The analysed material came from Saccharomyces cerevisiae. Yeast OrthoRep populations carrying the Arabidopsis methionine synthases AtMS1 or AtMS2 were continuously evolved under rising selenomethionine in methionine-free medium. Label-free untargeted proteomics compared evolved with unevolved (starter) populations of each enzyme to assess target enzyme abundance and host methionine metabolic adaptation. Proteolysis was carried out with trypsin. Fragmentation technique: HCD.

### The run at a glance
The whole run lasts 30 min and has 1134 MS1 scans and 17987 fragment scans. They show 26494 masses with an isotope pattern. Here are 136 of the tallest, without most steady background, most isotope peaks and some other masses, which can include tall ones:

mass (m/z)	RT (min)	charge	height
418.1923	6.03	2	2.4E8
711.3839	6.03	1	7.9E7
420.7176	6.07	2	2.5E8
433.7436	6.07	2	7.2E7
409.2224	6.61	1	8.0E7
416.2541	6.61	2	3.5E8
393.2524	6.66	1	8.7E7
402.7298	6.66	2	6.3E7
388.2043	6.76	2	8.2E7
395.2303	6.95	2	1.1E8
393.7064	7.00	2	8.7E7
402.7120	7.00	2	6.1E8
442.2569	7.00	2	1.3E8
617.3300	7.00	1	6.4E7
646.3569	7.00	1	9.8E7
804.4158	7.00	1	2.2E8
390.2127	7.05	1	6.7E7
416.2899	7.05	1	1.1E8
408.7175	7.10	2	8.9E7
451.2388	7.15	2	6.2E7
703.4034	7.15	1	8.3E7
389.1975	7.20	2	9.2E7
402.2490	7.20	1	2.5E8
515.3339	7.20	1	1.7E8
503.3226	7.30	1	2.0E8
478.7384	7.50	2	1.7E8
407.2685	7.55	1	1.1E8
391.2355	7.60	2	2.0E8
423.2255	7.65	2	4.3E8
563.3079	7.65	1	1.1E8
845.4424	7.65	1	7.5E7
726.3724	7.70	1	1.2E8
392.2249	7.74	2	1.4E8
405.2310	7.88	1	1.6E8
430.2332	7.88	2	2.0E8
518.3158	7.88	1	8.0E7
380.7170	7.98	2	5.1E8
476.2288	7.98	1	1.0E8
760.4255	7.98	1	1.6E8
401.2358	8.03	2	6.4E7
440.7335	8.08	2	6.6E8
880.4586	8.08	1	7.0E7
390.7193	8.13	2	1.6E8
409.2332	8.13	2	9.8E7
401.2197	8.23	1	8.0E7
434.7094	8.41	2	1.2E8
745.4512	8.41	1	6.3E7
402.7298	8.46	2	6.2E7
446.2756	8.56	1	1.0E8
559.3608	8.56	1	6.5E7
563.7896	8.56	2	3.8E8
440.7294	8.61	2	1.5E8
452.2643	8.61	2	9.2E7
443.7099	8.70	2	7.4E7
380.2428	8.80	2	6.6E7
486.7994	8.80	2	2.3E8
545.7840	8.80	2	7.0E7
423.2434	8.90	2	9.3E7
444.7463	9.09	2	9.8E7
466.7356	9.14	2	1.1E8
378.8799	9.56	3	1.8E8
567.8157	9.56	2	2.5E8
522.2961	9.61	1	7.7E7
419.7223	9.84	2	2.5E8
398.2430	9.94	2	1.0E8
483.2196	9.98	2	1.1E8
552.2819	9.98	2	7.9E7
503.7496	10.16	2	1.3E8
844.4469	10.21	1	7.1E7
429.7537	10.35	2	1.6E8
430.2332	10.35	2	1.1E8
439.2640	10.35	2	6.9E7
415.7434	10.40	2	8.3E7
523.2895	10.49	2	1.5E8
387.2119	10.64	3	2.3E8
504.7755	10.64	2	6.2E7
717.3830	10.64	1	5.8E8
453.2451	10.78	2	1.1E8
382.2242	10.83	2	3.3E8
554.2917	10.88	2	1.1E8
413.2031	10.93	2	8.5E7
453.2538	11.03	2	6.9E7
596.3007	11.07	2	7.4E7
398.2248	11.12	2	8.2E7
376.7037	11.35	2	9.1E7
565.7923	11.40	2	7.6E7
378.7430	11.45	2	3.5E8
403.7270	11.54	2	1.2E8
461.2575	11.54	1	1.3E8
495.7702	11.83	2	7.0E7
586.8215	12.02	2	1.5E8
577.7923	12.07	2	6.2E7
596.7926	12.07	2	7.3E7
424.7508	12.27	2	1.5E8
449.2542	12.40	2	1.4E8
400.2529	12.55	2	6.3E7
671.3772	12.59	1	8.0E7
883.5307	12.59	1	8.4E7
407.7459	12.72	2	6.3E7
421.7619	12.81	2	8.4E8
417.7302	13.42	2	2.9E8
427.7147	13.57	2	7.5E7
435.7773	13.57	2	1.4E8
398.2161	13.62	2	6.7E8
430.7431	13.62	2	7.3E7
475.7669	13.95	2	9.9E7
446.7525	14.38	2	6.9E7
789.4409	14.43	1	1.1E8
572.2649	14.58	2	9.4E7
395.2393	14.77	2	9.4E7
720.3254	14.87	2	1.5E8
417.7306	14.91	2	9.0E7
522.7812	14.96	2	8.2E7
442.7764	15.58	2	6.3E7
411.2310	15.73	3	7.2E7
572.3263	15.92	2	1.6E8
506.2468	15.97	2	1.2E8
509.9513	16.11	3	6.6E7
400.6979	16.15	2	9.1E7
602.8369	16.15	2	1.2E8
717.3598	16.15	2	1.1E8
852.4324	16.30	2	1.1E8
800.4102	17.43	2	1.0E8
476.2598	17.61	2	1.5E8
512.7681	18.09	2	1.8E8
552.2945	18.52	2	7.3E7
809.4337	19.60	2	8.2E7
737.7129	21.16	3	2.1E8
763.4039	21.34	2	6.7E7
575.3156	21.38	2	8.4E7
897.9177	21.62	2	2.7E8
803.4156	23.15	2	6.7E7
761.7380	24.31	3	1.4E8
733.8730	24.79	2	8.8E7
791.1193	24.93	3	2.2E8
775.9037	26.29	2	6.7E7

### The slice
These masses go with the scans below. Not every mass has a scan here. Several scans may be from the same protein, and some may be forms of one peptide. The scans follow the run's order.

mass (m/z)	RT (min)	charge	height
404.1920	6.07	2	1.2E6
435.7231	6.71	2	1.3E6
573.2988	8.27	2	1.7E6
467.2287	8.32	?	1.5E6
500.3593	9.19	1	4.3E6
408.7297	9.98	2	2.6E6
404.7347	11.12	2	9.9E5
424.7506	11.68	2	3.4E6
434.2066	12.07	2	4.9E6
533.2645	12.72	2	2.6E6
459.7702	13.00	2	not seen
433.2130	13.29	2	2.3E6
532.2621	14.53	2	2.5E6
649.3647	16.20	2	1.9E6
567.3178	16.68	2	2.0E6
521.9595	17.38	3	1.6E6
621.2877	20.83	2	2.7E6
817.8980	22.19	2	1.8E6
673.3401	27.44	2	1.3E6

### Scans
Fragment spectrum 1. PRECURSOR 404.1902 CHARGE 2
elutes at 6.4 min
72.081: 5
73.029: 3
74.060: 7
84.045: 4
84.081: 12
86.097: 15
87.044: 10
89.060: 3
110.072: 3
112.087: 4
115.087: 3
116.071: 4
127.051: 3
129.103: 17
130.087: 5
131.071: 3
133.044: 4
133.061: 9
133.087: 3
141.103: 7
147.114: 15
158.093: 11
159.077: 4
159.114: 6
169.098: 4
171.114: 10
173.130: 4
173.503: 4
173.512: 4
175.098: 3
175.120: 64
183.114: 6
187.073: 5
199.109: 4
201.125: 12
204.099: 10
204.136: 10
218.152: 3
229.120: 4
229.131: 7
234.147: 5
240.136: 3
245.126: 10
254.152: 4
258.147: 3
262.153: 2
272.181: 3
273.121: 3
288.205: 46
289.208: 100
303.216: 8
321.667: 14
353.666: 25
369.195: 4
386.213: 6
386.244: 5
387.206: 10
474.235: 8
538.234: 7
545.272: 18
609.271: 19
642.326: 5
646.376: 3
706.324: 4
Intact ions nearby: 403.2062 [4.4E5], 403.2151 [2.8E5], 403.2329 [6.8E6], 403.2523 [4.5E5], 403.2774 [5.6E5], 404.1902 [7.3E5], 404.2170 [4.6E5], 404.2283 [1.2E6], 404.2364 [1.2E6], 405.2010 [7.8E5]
Leading candidate: TPAEM(+15.99)SR 0.99
Source protein: Fatty acid synthase subunit alpha (FAS2, P19097)
Assignments: y1 at 175.120, y2 at 262.153, y4 at 538.234, y5 at 609.271, y6 at 706.324, y6++ at 353.666, b2 at 199.109, y1-NH3 at 158.093, y2-NH3 at 245.126, y4-CH4SO at 474.235, y5-CH4SO at 545.272, y6-CH4SO at 642.326, y6-CH4SO++ at 321.667, a1 at 74.060, a2 at 171.114, imm. E-H2O at 84.045, imm. R-NH3 at 112.087

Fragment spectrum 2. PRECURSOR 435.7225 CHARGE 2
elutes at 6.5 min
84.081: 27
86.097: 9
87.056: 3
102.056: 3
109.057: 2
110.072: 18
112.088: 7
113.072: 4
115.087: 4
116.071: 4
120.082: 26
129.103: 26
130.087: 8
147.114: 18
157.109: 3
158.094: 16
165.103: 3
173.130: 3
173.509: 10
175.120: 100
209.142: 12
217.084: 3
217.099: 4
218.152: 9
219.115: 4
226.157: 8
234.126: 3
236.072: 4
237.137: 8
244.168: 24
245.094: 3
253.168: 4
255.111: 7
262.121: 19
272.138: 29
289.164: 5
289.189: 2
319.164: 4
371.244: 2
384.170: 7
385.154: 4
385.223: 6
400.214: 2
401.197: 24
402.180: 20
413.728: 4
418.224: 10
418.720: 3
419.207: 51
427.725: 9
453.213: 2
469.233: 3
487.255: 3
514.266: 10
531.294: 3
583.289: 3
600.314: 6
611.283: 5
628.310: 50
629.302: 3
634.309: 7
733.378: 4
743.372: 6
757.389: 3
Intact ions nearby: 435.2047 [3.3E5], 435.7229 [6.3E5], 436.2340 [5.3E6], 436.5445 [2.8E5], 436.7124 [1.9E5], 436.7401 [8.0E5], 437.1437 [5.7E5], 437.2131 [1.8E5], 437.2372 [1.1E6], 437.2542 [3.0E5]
Leading candidate: HVSEVGDK 0.99
Source protein: Serine palmitoyltransferase 2 (LCB2, P40970)
Assignments: y1 at 147.114, y3 at 319.164, y6 at 634.309, y7 at 733.378, b2 at 237.137, b4 at 453.213, y1-H2O at 129.103, y1-NH3 at 130.087, a2 at 209.142, imm. K-NH3 at 84.081, imm. E at 102.056, imm. H at 110.072

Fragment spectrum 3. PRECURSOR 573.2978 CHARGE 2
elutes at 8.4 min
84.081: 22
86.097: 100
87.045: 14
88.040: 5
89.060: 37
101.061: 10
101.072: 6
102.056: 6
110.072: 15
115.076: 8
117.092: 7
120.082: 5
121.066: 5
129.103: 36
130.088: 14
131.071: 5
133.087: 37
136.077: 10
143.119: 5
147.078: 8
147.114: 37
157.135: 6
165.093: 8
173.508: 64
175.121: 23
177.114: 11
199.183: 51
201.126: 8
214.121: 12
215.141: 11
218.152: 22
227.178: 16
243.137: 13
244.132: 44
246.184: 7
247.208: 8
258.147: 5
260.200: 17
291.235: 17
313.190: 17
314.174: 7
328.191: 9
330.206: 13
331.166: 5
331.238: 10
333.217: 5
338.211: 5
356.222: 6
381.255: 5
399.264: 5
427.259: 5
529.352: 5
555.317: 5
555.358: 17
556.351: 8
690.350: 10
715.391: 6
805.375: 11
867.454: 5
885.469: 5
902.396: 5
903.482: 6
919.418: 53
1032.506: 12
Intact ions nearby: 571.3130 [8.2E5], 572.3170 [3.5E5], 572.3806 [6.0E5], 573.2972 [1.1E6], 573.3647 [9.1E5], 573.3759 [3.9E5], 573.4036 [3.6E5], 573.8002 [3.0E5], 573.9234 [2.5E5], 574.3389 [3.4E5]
Leading candidate: IINDNQDSVK 0.99
Source protein: Protein phosphatase PP2A regulatory subunit A (TPD3, P31383)
Assignments: y1 at 147.114, y2 at 246.184, y3 at 333.217, y6 at 690.350, y7 at 805.375, y8 at 919.418, y9 at 1032.506, b2 at 227.178, y1-H2O at 129.103, y1-NH3 at 130.088, y8-NH3 at 902.396, a2 at 199.183, imm. K-NH3 at 84.081, imm. L/I at 86.097, imm. D at 88.040, imm. Q at 101.072

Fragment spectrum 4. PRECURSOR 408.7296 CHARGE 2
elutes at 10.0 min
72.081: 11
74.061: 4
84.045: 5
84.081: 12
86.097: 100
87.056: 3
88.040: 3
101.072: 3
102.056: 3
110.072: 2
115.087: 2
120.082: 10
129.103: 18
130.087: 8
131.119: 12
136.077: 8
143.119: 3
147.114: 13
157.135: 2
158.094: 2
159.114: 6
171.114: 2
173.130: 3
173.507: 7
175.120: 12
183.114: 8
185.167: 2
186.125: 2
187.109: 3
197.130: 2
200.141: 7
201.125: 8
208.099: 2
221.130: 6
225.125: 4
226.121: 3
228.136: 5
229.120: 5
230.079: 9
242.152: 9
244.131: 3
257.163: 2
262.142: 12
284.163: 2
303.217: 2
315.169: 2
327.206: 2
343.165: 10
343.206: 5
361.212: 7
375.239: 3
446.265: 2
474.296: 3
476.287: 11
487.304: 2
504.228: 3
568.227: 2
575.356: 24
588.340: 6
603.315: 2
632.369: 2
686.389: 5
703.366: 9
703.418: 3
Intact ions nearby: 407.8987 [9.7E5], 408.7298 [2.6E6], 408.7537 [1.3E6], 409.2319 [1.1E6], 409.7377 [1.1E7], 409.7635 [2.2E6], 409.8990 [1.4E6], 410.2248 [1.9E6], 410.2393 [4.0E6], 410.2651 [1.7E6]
Leading candidate: LDNLVDK 0.99
Source protein: Synaptobrevin homolog YKT6 (YKT6, P36015)
Assignments: y1 at 147.114, y2 at 262.142, y3 at 361.212, y4 at 474.296, y5 at 588.340, y6 at 703.366, b2 at 229.120, b3 at 343.165, y1-H2O at 129.103, y1-NH3 at 130.087, y2-H2O at 244.131, a2 at 201.125, a3 at 315.169, internal NL-CO at 200.141, internal NL at 228.136, internal DN at 230.079, internal NLV at 327.206, imm. V at 72.081, imm. K-NH3 at 84.081, imm. L/I at 86.097, imm. N at 87.056, imm. D at 88.040

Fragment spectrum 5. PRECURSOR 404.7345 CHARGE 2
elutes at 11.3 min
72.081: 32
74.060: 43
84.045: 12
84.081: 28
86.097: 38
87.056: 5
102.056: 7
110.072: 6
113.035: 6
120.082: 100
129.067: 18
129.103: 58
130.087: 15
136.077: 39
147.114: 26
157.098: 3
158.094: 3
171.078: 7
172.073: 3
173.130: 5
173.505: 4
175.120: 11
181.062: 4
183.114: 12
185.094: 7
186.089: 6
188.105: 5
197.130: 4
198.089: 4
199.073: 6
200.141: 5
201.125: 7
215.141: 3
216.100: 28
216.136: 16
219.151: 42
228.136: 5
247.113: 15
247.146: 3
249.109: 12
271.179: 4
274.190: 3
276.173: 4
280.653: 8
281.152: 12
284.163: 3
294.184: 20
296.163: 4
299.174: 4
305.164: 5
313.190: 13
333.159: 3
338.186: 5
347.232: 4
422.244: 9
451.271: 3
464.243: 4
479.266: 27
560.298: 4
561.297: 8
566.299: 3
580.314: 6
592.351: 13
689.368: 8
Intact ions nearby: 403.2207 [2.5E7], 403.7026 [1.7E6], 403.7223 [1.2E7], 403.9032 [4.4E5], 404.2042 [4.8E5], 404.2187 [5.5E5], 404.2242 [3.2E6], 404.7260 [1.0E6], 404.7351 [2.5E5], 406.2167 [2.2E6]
Leading candidate: QAYVSLK 0.60
Source protein: 1,4-alpha-glucan-branching enzyme (GLC3, P32775), if the peptide is right
Assignments: y1 at 147.114, y3 at 347.232, y1-H2O at 129.103, y1-NH3 at 130.087, y4-NH3++ at 215.141, imm. V at 72.081, imm. Q-NH3 at 84.045, imm. K-NH3 at 84.081, imm. L/I at 86.097, imm. Y at 136.077

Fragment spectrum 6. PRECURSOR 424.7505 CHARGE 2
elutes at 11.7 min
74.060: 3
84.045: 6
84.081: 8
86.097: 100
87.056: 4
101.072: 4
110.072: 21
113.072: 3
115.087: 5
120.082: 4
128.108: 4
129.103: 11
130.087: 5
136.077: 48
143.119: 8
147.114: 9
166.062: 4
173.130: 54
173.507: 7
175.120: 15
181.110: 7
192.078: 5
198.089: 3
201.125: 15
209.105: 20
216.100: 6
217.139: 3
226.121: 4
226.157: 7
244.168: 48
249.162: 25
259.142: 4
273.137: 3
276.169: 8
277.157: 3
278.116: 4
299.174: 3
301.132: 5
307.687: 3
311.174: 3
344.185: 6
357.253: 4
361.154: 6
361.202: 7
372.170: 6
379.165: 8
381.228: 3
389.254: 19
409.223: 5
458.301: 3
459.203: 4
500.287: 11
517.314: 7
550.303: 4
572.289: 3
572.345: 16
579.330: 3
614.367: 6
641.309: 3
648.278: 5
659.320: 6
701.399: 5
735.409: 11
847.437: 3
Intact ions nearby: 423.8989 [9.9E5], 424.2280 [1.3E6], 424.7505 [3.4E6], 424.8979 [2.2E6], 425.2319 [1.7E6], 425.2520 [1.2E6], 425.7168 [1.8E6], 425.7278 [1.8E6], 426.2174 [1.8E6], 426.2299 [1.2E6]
Leading candidate: LYNTLPK 0.99
Source protein: Eukaryotic peptide chain release factor subunit 1 (SUP45, P12385)
Assignments: y1 at 147.114, y2 at 244.168, y3 at 357.253, y4 at 458.301, y5 at 572.345, y6 at 735.409, b2 at 277.157, y1-H2O at 129.103, y1-NH3 at 130.087, y2-H2O at 226.157, a2 at 249.162, internal NT-H2O at 198.089, internal NT at 216.100, internal YN at 278.116, internal YNT-H2O at 361.154, internal YNT at 379.165, imm. T at 74.060, imm. K-NH3 at 84.081, imm. L/I at 86.097, imm. N at 87.056, imm. Y at 136.077

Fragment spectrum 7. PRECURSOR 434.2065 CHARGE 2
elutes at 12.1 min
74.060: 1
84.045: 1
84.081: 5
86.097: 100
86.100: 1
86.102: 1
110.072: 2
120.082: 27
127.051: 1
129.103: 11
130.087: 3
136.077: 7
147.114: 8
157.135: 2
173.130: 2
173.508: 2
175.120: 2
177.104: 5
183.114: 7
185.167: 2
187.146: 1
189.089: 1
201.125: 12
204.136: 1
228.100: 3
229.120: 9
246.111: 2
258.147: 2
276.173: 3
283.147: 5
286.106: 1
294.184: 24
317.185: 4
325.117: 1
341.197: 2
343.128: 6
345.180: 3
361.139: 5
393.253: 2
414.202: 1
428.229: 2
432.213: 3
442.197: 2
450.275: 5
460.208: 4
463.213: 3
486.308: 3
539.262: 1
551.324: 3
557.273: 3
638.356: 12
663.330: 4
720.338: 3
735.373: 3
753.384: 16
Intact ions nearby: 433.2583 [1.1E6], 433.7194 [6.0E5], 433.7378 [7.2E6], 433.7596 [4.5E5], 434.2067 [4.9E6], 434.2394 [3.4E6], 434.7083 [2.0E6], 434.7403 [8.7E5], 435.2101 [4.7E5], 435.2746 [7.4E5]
Leading candidate: FYESHGK 0.95
Source protein: Alcohol dehydrogenase 1 (ADH1, P00330)
Assignments: y1 at 147.114, y2 at 204.136, y3 at 341.197, y4 at 428.229, y5 at 557.273, y6 at 720.338, y1-H2O at 129.103, y1-NH3 at 130.087, y5-H2O at 539.262, a2 at 283.147, imm. E-H2O at 84.045, imm. K-NH3 at 84.081, imm. H at 110.072, imm. F at 120.082, imm. Y at 136.077

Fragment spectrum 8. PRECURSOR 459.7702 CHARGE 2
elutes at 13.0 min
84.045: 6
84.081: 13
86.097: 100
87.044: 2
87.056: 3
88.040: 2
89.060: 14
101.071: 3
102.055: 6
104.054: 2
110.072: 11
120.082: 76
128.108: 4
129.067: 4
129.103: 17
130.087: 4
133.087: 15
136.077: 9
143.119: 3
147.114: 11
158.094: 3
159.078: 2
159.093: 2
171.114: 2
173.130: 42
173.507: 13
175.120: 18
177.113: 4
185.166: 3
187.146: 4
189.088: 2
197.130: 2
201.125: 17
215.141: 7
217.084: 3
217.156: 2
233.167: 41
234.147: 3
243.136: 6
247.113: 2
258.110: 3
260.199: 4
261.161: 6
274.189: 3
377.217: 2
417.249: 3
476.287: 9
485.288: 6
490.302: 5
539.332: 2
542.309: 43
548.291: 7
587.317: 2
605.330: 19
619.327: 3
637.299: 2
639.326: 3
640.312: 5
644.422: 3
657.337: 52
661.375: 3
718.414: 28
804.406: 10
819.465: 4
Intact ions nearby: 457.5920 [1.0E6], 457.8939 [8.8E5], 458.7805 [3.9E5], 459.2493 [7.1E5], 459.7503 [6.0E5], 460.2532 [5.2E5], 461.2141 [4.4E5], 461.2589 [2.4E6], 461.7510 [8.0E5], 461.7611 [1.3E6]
Leading candidate: SIIEVTTR 0.70; or VTIDTITR 0.25
The fragments do not clearly separate these candidates.
Source protein: DNA damage tolerance protein RHC31 (AOS1, Q06624), if the peptide is right
Assignments for the leading candidate: y1 at 175.120, y3 at 377.217, y4 at 476.287, y5 at 605.330, y6 at 718.414, b2 at 201.125, y1-NH3 at 158.094, y5-H2O at 587.317, a2 at 173.130, imm. E-H2O at 84.045, imm. L/I at 86.097, imm. E at 102.055

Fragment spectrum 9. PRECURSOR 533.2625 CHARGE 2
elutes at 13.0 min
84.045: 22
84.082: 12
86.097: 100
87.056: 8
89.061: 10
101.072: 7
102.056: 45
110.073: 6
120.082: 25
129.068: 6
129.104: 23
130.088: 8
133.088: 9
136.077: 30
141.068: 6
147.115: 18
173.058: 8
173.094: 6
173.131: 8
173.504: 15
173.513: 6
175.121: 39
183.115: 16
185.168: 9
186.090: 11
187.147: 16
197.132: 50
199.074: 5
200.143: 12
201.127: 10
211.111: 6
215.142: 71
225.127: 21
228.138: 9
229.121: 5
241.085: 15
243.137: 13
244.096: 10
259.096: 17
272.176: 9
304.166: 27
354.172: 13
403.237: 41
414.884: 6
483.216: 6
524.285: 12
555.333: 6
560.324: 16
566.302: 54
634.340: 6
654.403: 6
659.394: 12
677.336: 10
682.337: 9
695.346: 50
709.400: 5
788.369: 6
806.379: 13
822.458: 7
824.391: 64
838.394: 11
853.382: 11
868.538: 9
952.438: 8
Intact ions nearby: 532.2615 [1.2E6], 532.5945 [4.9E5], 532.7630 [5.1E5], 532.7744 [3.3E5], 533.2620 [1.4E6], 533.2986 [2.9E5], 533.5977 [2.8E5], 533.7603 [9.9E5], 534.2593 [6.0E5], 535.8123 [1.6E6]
Leading candidate: INSMQDVMK 0.95
Source protein: Broad-range acid phosphatase DET1 (DET1, Q99288)
Assignments: y1 at 147.115, y7 at 838.394, y8 at 952.438, b2 at 228.138, b7 at 788.369, y1-H2O at 129.104, y1-NH3 at 130.088, b2-NH3 at 211.111, a2 at 200.143, imm. Q-NH3 at 84.045, imm. K-NH3 at 84.082, imm. L/I at 86.097, imm. N at 87.056, imm. Q at 101.072

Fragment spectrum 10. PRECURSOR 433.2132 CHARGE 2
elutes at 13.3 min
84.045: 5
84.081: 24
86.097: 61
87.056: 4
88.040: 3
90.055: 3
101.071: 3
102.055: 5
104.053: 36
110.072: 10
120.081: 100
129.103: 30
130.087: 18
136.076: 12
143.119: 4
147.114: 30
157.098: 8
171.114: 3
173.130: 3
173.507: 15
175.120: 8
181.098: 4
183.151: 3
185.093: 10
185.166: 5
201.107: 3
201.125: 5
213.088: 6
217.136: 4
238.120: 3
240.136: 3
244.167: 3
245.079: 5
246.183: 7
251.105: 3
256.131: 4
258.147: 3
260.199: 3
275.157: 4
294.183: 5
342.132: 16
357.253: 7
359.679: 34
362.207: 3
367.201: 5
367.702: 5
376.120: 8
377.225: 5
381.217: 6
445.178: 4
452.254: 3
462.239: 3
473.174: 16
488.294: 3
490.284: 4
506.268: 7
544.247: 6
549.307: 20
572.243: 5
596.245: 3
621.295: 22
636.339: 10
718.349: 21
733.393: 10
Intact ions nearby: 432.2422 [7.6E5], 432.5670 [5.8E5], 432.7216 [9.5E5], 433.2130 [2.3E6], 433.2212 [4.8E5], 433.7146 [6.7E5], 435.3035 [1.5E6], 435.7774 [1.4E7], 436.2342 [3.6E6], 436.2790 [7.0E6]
Leading candidate: FPDEMVK 0.99
Source protein: ADP-ribose pyrophosphatase (YSA1, Q01976)
Assignments: y1 at 147.114, y2 at 246.183, y3 at 377.225, y4 at 506.268, y5 at 621.295, y6 at 718.349, y6++ at 359.679, y1-H2O at 129.103, y1-NH3 at 130.087, a2 at 217.136, internal PD-CO at 185.093, internal PD at 213.088, internal DE at 245.079, internal PDE at 342.132, internal DEM at 376.120, internal PDEM at 473.174, internal PDEMV at 572.243, imm. E-H2O at 84.045, imm. K-NH3 at 84.081, imm. D at 88.040, imm. E at 102.055, imm. M at 104.053, imm. F at 120.081

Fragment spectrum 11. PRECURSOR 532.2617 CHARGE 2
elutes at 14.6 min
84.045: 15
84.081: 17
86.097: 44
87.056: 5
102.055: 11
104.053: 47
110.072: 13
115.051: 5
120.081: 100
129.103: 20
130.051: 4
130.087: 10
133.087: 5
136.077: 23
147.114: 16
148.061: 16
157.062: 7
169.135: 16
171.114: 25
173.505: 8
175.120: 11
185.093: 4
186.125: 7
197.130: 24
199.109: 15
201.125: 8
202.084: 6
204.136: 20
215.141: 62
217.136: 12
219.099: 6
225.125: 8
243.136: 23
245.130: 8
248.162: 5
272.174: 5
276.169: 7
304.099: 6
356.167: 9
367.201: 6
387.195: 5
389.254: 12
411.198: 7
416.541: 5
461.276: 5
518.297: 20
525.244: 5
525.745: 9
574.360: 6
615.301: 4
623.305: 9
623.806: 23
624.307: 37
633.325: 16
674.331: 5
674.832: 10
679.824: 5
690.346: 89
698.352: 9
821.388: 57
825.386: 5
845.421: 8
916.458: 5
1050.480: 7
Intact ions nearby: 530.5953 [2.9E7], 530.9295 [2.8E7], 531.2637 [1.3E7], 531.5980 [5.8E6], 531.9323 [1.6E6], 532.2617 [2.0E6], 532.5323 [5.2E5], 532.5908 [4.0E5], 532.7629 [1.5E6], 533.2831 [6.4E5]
Leading candidate: ELMGDELTR 0.99
Source protein: 26S proteasome regulatory subunit RPN6 (RPN6, Q12377)
Assignments: y1 at 175.120, y2 at 276.169, y3 at 389.254, y4 at 518.297, y5 at 633.325, y6 at 690.346, y7 at 821.388, y7++ at 411.198, b2 at 243.136, y8-H2O at 916.458, b2-H2O at 225.125, b3-H2O at 356.167, a1 at 102.055, a2 at 215.141, internal MGD at 304.099, imm. E-H2O at 84.045, imm. L/I at 86.097, imm. M at 104.053

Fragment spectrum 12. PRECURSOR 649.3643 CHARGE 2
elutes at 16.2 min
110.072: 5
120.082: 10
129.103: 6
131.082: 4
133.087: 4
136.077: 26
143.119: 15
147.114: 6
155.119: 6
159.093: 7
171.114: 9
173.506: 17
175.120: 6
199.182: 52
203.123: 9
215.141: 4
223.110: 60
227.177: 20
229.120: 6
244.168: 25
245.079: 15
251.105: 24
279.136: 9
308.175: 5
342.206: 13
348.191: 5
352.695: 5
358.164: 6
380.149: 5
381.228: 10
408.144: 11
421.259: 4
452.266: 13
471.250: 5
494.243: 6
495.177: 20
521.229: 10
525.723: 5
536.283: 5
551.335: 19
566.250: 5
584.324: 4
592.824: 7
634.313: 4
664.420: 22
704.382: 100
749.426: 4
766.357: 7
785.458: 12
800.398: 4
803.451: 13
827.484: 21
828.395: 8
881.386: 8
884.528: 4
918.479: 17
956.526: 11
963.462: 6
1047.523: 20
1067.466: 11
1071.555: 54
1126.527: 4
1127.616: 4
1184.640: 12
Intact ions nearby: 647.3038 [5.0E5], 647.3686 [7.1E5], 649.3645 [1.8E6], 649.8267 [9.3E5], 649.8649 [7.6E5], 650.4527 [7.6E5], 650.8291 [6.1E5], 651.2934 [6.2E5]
Leading candidate: ILDEYLVAHPK 0.99
Source protein: Synaptobrevin homolog YKT6 (YKT6, P36015)
Assignments: y1 at 147.114, y2 at 244.168, y3 at 381.228, y4 at 452.266, y5 at 551.335, y6 at 664.420, y7 at 827.484, y8 at 956.526, y9 at 1071.555, y9++ at 536.283, y10 at 1184.640, y10++ at 592.824, b2 at 227.177, b3 at 342.206, b4 at 471.250, b5 at 634.313, y1-H2O at 129.103, a2 at 199.182, internal VAH at 308.175, internal LDE at 358.164, internal DEY at 408.144, internal LVAH at 421.259, internal LDEY at 521.229, imm. H at 110.072, imm. Y at 136.077

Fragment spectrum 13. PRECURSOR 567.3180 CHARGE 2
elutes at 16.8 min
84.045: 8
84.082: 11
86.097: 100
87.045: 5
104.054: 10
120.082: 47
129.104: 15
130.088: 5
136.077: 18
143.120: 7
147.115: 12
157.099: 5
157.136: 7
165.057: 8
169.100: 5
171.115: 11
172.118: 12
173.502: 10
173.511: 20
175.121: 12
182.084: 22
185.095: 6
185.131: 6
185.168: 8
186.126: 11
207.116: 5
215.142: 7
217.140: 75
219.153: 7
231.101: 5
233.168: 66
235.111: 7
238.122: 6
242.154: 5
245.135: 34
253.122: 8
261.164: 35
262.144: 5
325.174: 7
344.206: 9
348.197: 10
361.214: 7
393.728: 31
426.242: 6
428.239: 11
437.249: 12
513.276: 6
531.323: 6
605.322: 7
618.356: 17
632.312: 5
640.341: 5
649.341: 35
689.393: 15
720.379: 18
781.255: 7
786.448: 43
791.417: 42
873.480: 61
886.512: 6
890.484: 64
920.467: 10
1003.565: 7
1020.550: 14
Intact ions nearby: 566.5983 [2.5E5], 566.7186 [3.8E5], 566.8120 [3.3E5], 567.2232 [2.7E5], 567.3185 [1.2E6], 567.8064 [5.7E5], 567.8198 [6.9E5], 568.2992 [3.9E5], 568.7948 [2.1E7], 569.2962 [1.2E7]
Leading candidate: IFSPASGIVDK 0.99
Source protein: 26S proteasome subunit RPT4 (RPT4, P53549)
Assignments: y1 at 147.115, y2 at 262.144, y3 at 361.214, y5 at 531.323, y6 at 618.356, y7 at 689.393, y8 at 786.448, y8++ at 393.728, y9 at 873.480, y9++ at 437.249, y10 at 1020.550, b2 at 261.164, b3 at 348.197, y1-H2O at 129.104, y1-NH3 at 130.088, y9-H2O++ at 428.239, a2 at 233.168, internal GI-CO at 143.120, internal SP-CO at 157.099, internal PA at 169.100, internal GI at 171.115, internal SP at 185.095, internal FS-CO at 207.116, internal FS at 235.111, internal PASGI at 426.242, imm. K-NH3 at 84.082, imm. L/I at 86.097, imm. F at 120.082

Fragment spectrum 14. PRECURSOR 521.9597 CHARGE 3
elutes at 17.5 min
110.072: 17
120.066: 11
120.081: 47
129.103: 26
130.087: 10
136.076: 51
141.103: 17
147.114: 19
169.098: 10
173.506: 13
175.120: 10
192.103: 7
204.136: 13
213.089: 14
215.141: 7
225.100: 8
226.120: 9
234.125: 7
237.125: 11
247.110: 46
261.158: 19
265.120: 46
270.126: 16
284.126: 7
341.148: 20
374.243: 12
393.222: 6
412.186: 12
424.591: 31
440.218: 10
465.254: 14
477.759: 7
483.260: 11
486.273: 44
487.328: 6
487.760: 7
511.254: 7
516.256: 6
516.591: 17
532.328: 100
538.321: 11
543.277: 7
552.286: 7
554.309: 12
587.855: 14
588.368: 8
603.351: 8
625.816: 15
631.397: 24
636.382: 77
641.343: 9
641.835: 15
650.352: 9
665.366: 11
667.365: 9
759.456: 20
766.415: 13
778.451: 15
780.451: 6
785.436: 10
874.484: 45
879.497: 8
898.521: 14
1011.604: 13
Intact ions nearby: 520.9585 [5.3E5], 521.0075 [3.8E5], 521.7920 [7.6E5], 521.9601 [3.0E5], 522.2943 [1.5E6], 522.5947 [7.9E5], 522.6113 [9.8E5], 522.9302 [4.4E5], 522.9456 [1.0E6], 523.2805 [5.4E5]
Leading candidate: EYPVRPAYTLLNK 0.99
Source protein: Synaptobrevin homolog YKT6 (YKT6, P36015)
Assignments: y1 at 147.114, y2 at 261.158, y3 at 374.243, y4 at 487.328, y9++ at 538.321, y10++ at 587.855, y11++ at 636.382, y11+++ at 424.591, y1-H2O at 129.103, y1-NH3 at 130.087, a2 at 265.120, imm. Y at 136.076

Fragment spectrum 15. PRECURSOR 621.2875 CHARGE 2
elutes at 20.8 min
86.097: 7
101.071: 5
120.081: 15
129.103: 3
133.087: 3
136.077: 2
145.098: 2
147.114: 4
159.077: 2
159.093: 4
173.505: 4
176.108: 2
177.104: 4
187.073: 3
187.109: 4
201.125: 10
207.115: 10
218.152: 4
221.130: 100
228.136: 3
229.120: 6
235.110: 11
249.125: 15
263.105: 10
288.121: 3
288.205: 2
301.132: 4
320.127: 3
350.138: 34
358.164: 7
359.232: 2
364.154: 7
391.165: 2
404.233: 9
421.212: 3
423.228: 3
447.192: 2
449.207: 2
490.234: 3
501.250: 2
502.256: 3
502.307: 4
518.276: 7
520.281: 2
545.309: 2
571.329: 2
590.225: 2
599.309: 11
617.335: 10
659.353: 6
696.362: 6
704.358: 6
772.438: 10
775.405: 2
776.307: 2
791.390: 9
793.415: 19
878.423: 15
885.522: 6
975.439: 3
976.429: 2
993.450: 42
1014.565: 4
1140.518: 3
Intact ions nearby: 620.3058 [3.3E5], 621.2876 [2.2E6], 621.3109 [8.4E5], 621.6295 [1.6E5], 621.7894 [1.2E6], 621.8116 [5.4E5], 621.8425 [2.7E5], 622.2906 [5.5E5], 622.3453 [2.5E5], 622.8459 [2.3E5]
Leading candidate: TFDSSWNWAK 0.99
Source protein: Fatty acid synthase subunit alpha (FAS2, P19097)
Assignments: y1 at 147.114, y2 at 218.152, y3 at 404.233, y4 at 518.276, y5 at 704.358, y6 at 791.390, y7 at 878.423, y8 at 993.450, y9 at 1140.518, b2 at 249.125, b3 at 364.154, y1-H2O at 129.103, y2-NH3 at 201.125, y4-NH3 at 501.250, y8-H2O at 975.439, y8-NH3 at 976.429, a2 at 221.130, internal FD-CO at 235.110, internal FD at 263.105, internal WN at 301.132, internal FDS at 350.138, imm. F at 120.081, imm. W at 159.093
Further peaks fit a co-eluting peptide: DLEIINQELR [z=2] - b2 at 229.120, y2 at 288.205, b3 at 358.164, y4 at 545.309, y5 at 659.353, y6 at 772.438, y7 at 885.522, y8 at 1014.565

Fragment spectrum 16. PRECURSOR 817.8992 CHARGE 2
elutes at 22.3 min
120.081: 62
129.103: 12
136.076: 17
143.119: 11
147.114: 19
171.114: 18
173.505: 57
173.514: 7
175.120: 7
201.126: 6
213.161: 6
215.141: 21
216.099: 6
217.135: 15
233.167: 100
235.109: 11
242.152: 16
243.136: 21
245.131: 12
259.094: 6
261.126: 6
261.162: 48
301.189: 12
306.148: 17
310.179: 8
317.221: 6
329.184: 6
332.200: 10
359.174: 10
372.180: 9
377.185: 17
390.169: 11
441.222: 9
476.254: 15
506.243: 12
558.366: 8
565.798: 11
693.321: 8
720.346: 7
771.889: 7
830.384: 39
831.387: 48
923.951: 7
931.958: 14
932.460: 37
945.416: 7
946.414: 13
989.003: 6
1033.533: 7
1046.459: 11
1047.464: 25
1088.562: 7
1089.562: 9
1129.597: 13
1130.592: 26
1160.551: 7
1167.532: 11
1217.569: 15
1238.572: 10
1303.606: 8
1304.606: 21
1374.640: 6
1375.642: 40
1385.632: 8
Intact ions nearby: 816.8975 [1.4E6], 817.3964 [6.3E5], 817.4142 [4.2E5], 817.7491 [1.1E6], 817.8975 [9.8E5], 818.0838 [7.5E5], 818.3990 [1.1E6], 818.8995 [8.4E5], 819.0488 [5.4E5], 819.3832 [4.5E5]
Leading candidate: FIASGITDPYEMYK 0.99
Source protein: Fatty acid synthase subunit alpha (FAS2, P19097)
Assignments: y1 at 147.114, y2 at 310.179, y3 at 441.222, y6 at 830.384, y7 at 945.416, y8 at 1046.459, y11 at 1303.606, y12 at 1374.640, b2 at 261.162, b3 at 332.200, b5 at 476.254, y1-H2O at 129.103, a2 at 233.167, internal ASG at 216.099, internal IASG at 329.184, internal PYE at 390.169, imm. F at 120.081, imm. Y at 136.076

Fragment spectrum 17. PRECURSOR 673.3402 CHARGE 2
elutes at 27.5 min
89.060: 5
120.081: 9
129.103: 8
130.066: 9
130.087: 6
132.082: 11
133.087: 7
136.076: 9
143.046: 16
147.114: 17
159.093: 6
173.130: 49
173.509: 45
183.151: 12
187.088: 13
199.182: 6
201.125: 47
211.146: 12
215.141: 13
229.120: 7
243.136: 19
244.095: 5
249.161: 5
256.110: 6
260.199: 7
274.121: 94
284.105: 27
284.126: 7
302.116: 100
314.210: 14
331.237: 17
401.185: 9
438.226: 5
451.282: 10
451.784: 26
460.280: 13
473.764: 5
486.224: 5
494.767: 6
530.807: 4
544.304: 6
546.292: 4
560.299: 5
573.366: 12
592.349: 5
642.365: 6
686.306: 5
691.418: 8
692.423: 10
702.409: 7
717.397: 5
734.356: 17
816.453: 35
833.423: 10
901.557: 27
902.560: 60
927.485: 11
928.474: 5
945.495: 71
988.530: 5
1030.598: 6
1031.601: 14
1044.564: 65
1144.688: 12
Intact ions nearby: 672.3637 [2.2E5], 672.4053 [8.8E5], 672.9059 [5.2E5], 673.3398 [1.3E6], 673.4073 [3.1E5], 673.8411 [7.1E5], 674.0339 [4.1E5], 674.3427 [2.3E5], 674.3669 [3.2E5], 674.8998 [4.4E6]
Leading candidate: DWVENELEALK 0.99
Source protein: Fatty acid synthase subunit alpha (FAS2, P19097)
Assignments: y1 at 147.114, y2 at 260.199, y3 at 331.237, y4 at 460.280, y5 at 573.366, y6 at 702.409, y7 at 816.453, y8 at 945.495, y9 at 1044.564, b2 at 302.116, b3 at 401.185, y1-H2O at 129.103, y1-NH3 at 130.087, y3-NH3 at 314.210, y8-H2O at 927.485, y8-NH3 at 928.474, b2-H2O at 284.105, a2 at 274.121, internal VE-CO at 201.125, internal EL-CO at 215.141, internal VE at 229.120, internal EL at 243.136, internal EN at 244.095, internal ENEL at 486.224, imm. W at 159.093

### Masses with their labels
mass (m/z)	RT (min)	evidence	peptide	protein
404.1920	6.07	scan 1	TPAEM(+15.99)SR	FAS2
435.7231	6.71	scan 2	HVSEVGDK	LCB2
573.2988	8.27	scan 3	IINDNQDSVK	TPD3
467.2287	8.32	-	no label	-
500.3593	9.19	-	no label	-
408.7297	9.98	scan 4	LDNLVDK	YKT6
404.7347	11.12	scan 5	QAYVSLK (uncertain)	GLC3, if the peptide is right
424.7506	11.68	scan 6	LYNTLPK	SUP45
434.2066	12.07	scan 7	FYESHGK	ADH1
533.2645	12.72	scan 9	INSMQDVMK	DET1
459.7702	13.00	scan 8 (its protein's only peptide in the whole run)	SIIEVTTR (uncertain)	AOS1, if the peptide is right (rests on one peptide)
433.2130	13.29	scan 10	FPDEMVK	YSA1
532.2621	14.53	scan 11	ELMGDELTR	RPN6
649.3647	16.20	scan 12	ILDEYLVAHPK	YKT6
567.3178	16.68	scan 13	IFSPASGIVDK	RPT4
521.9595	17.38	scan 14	EYPVRPAYTLLNK	YKT6
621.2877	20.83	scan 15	TFDSSWNWAK	FAS2
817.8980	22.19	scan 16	FIASGITDPYEMYK	FAS2
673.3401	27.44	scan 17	DWVENELEALK	FAS2

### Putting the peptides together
- Scans 1, 15, 16 and 17: 4 peptides of Fatty acid synthase subunit alpha (FAS2, P19097). These scans cover residues 401-410, 1223-1236, 1361-1367 and 1461-1471 of its 1887 residues.
- Scans 4, 12 and 14: 3 peptides of Synaptobrevin homolog YKT6 (YKT6, P36015). These scans cover residues 84-107 and 169-175 of its 200 residues.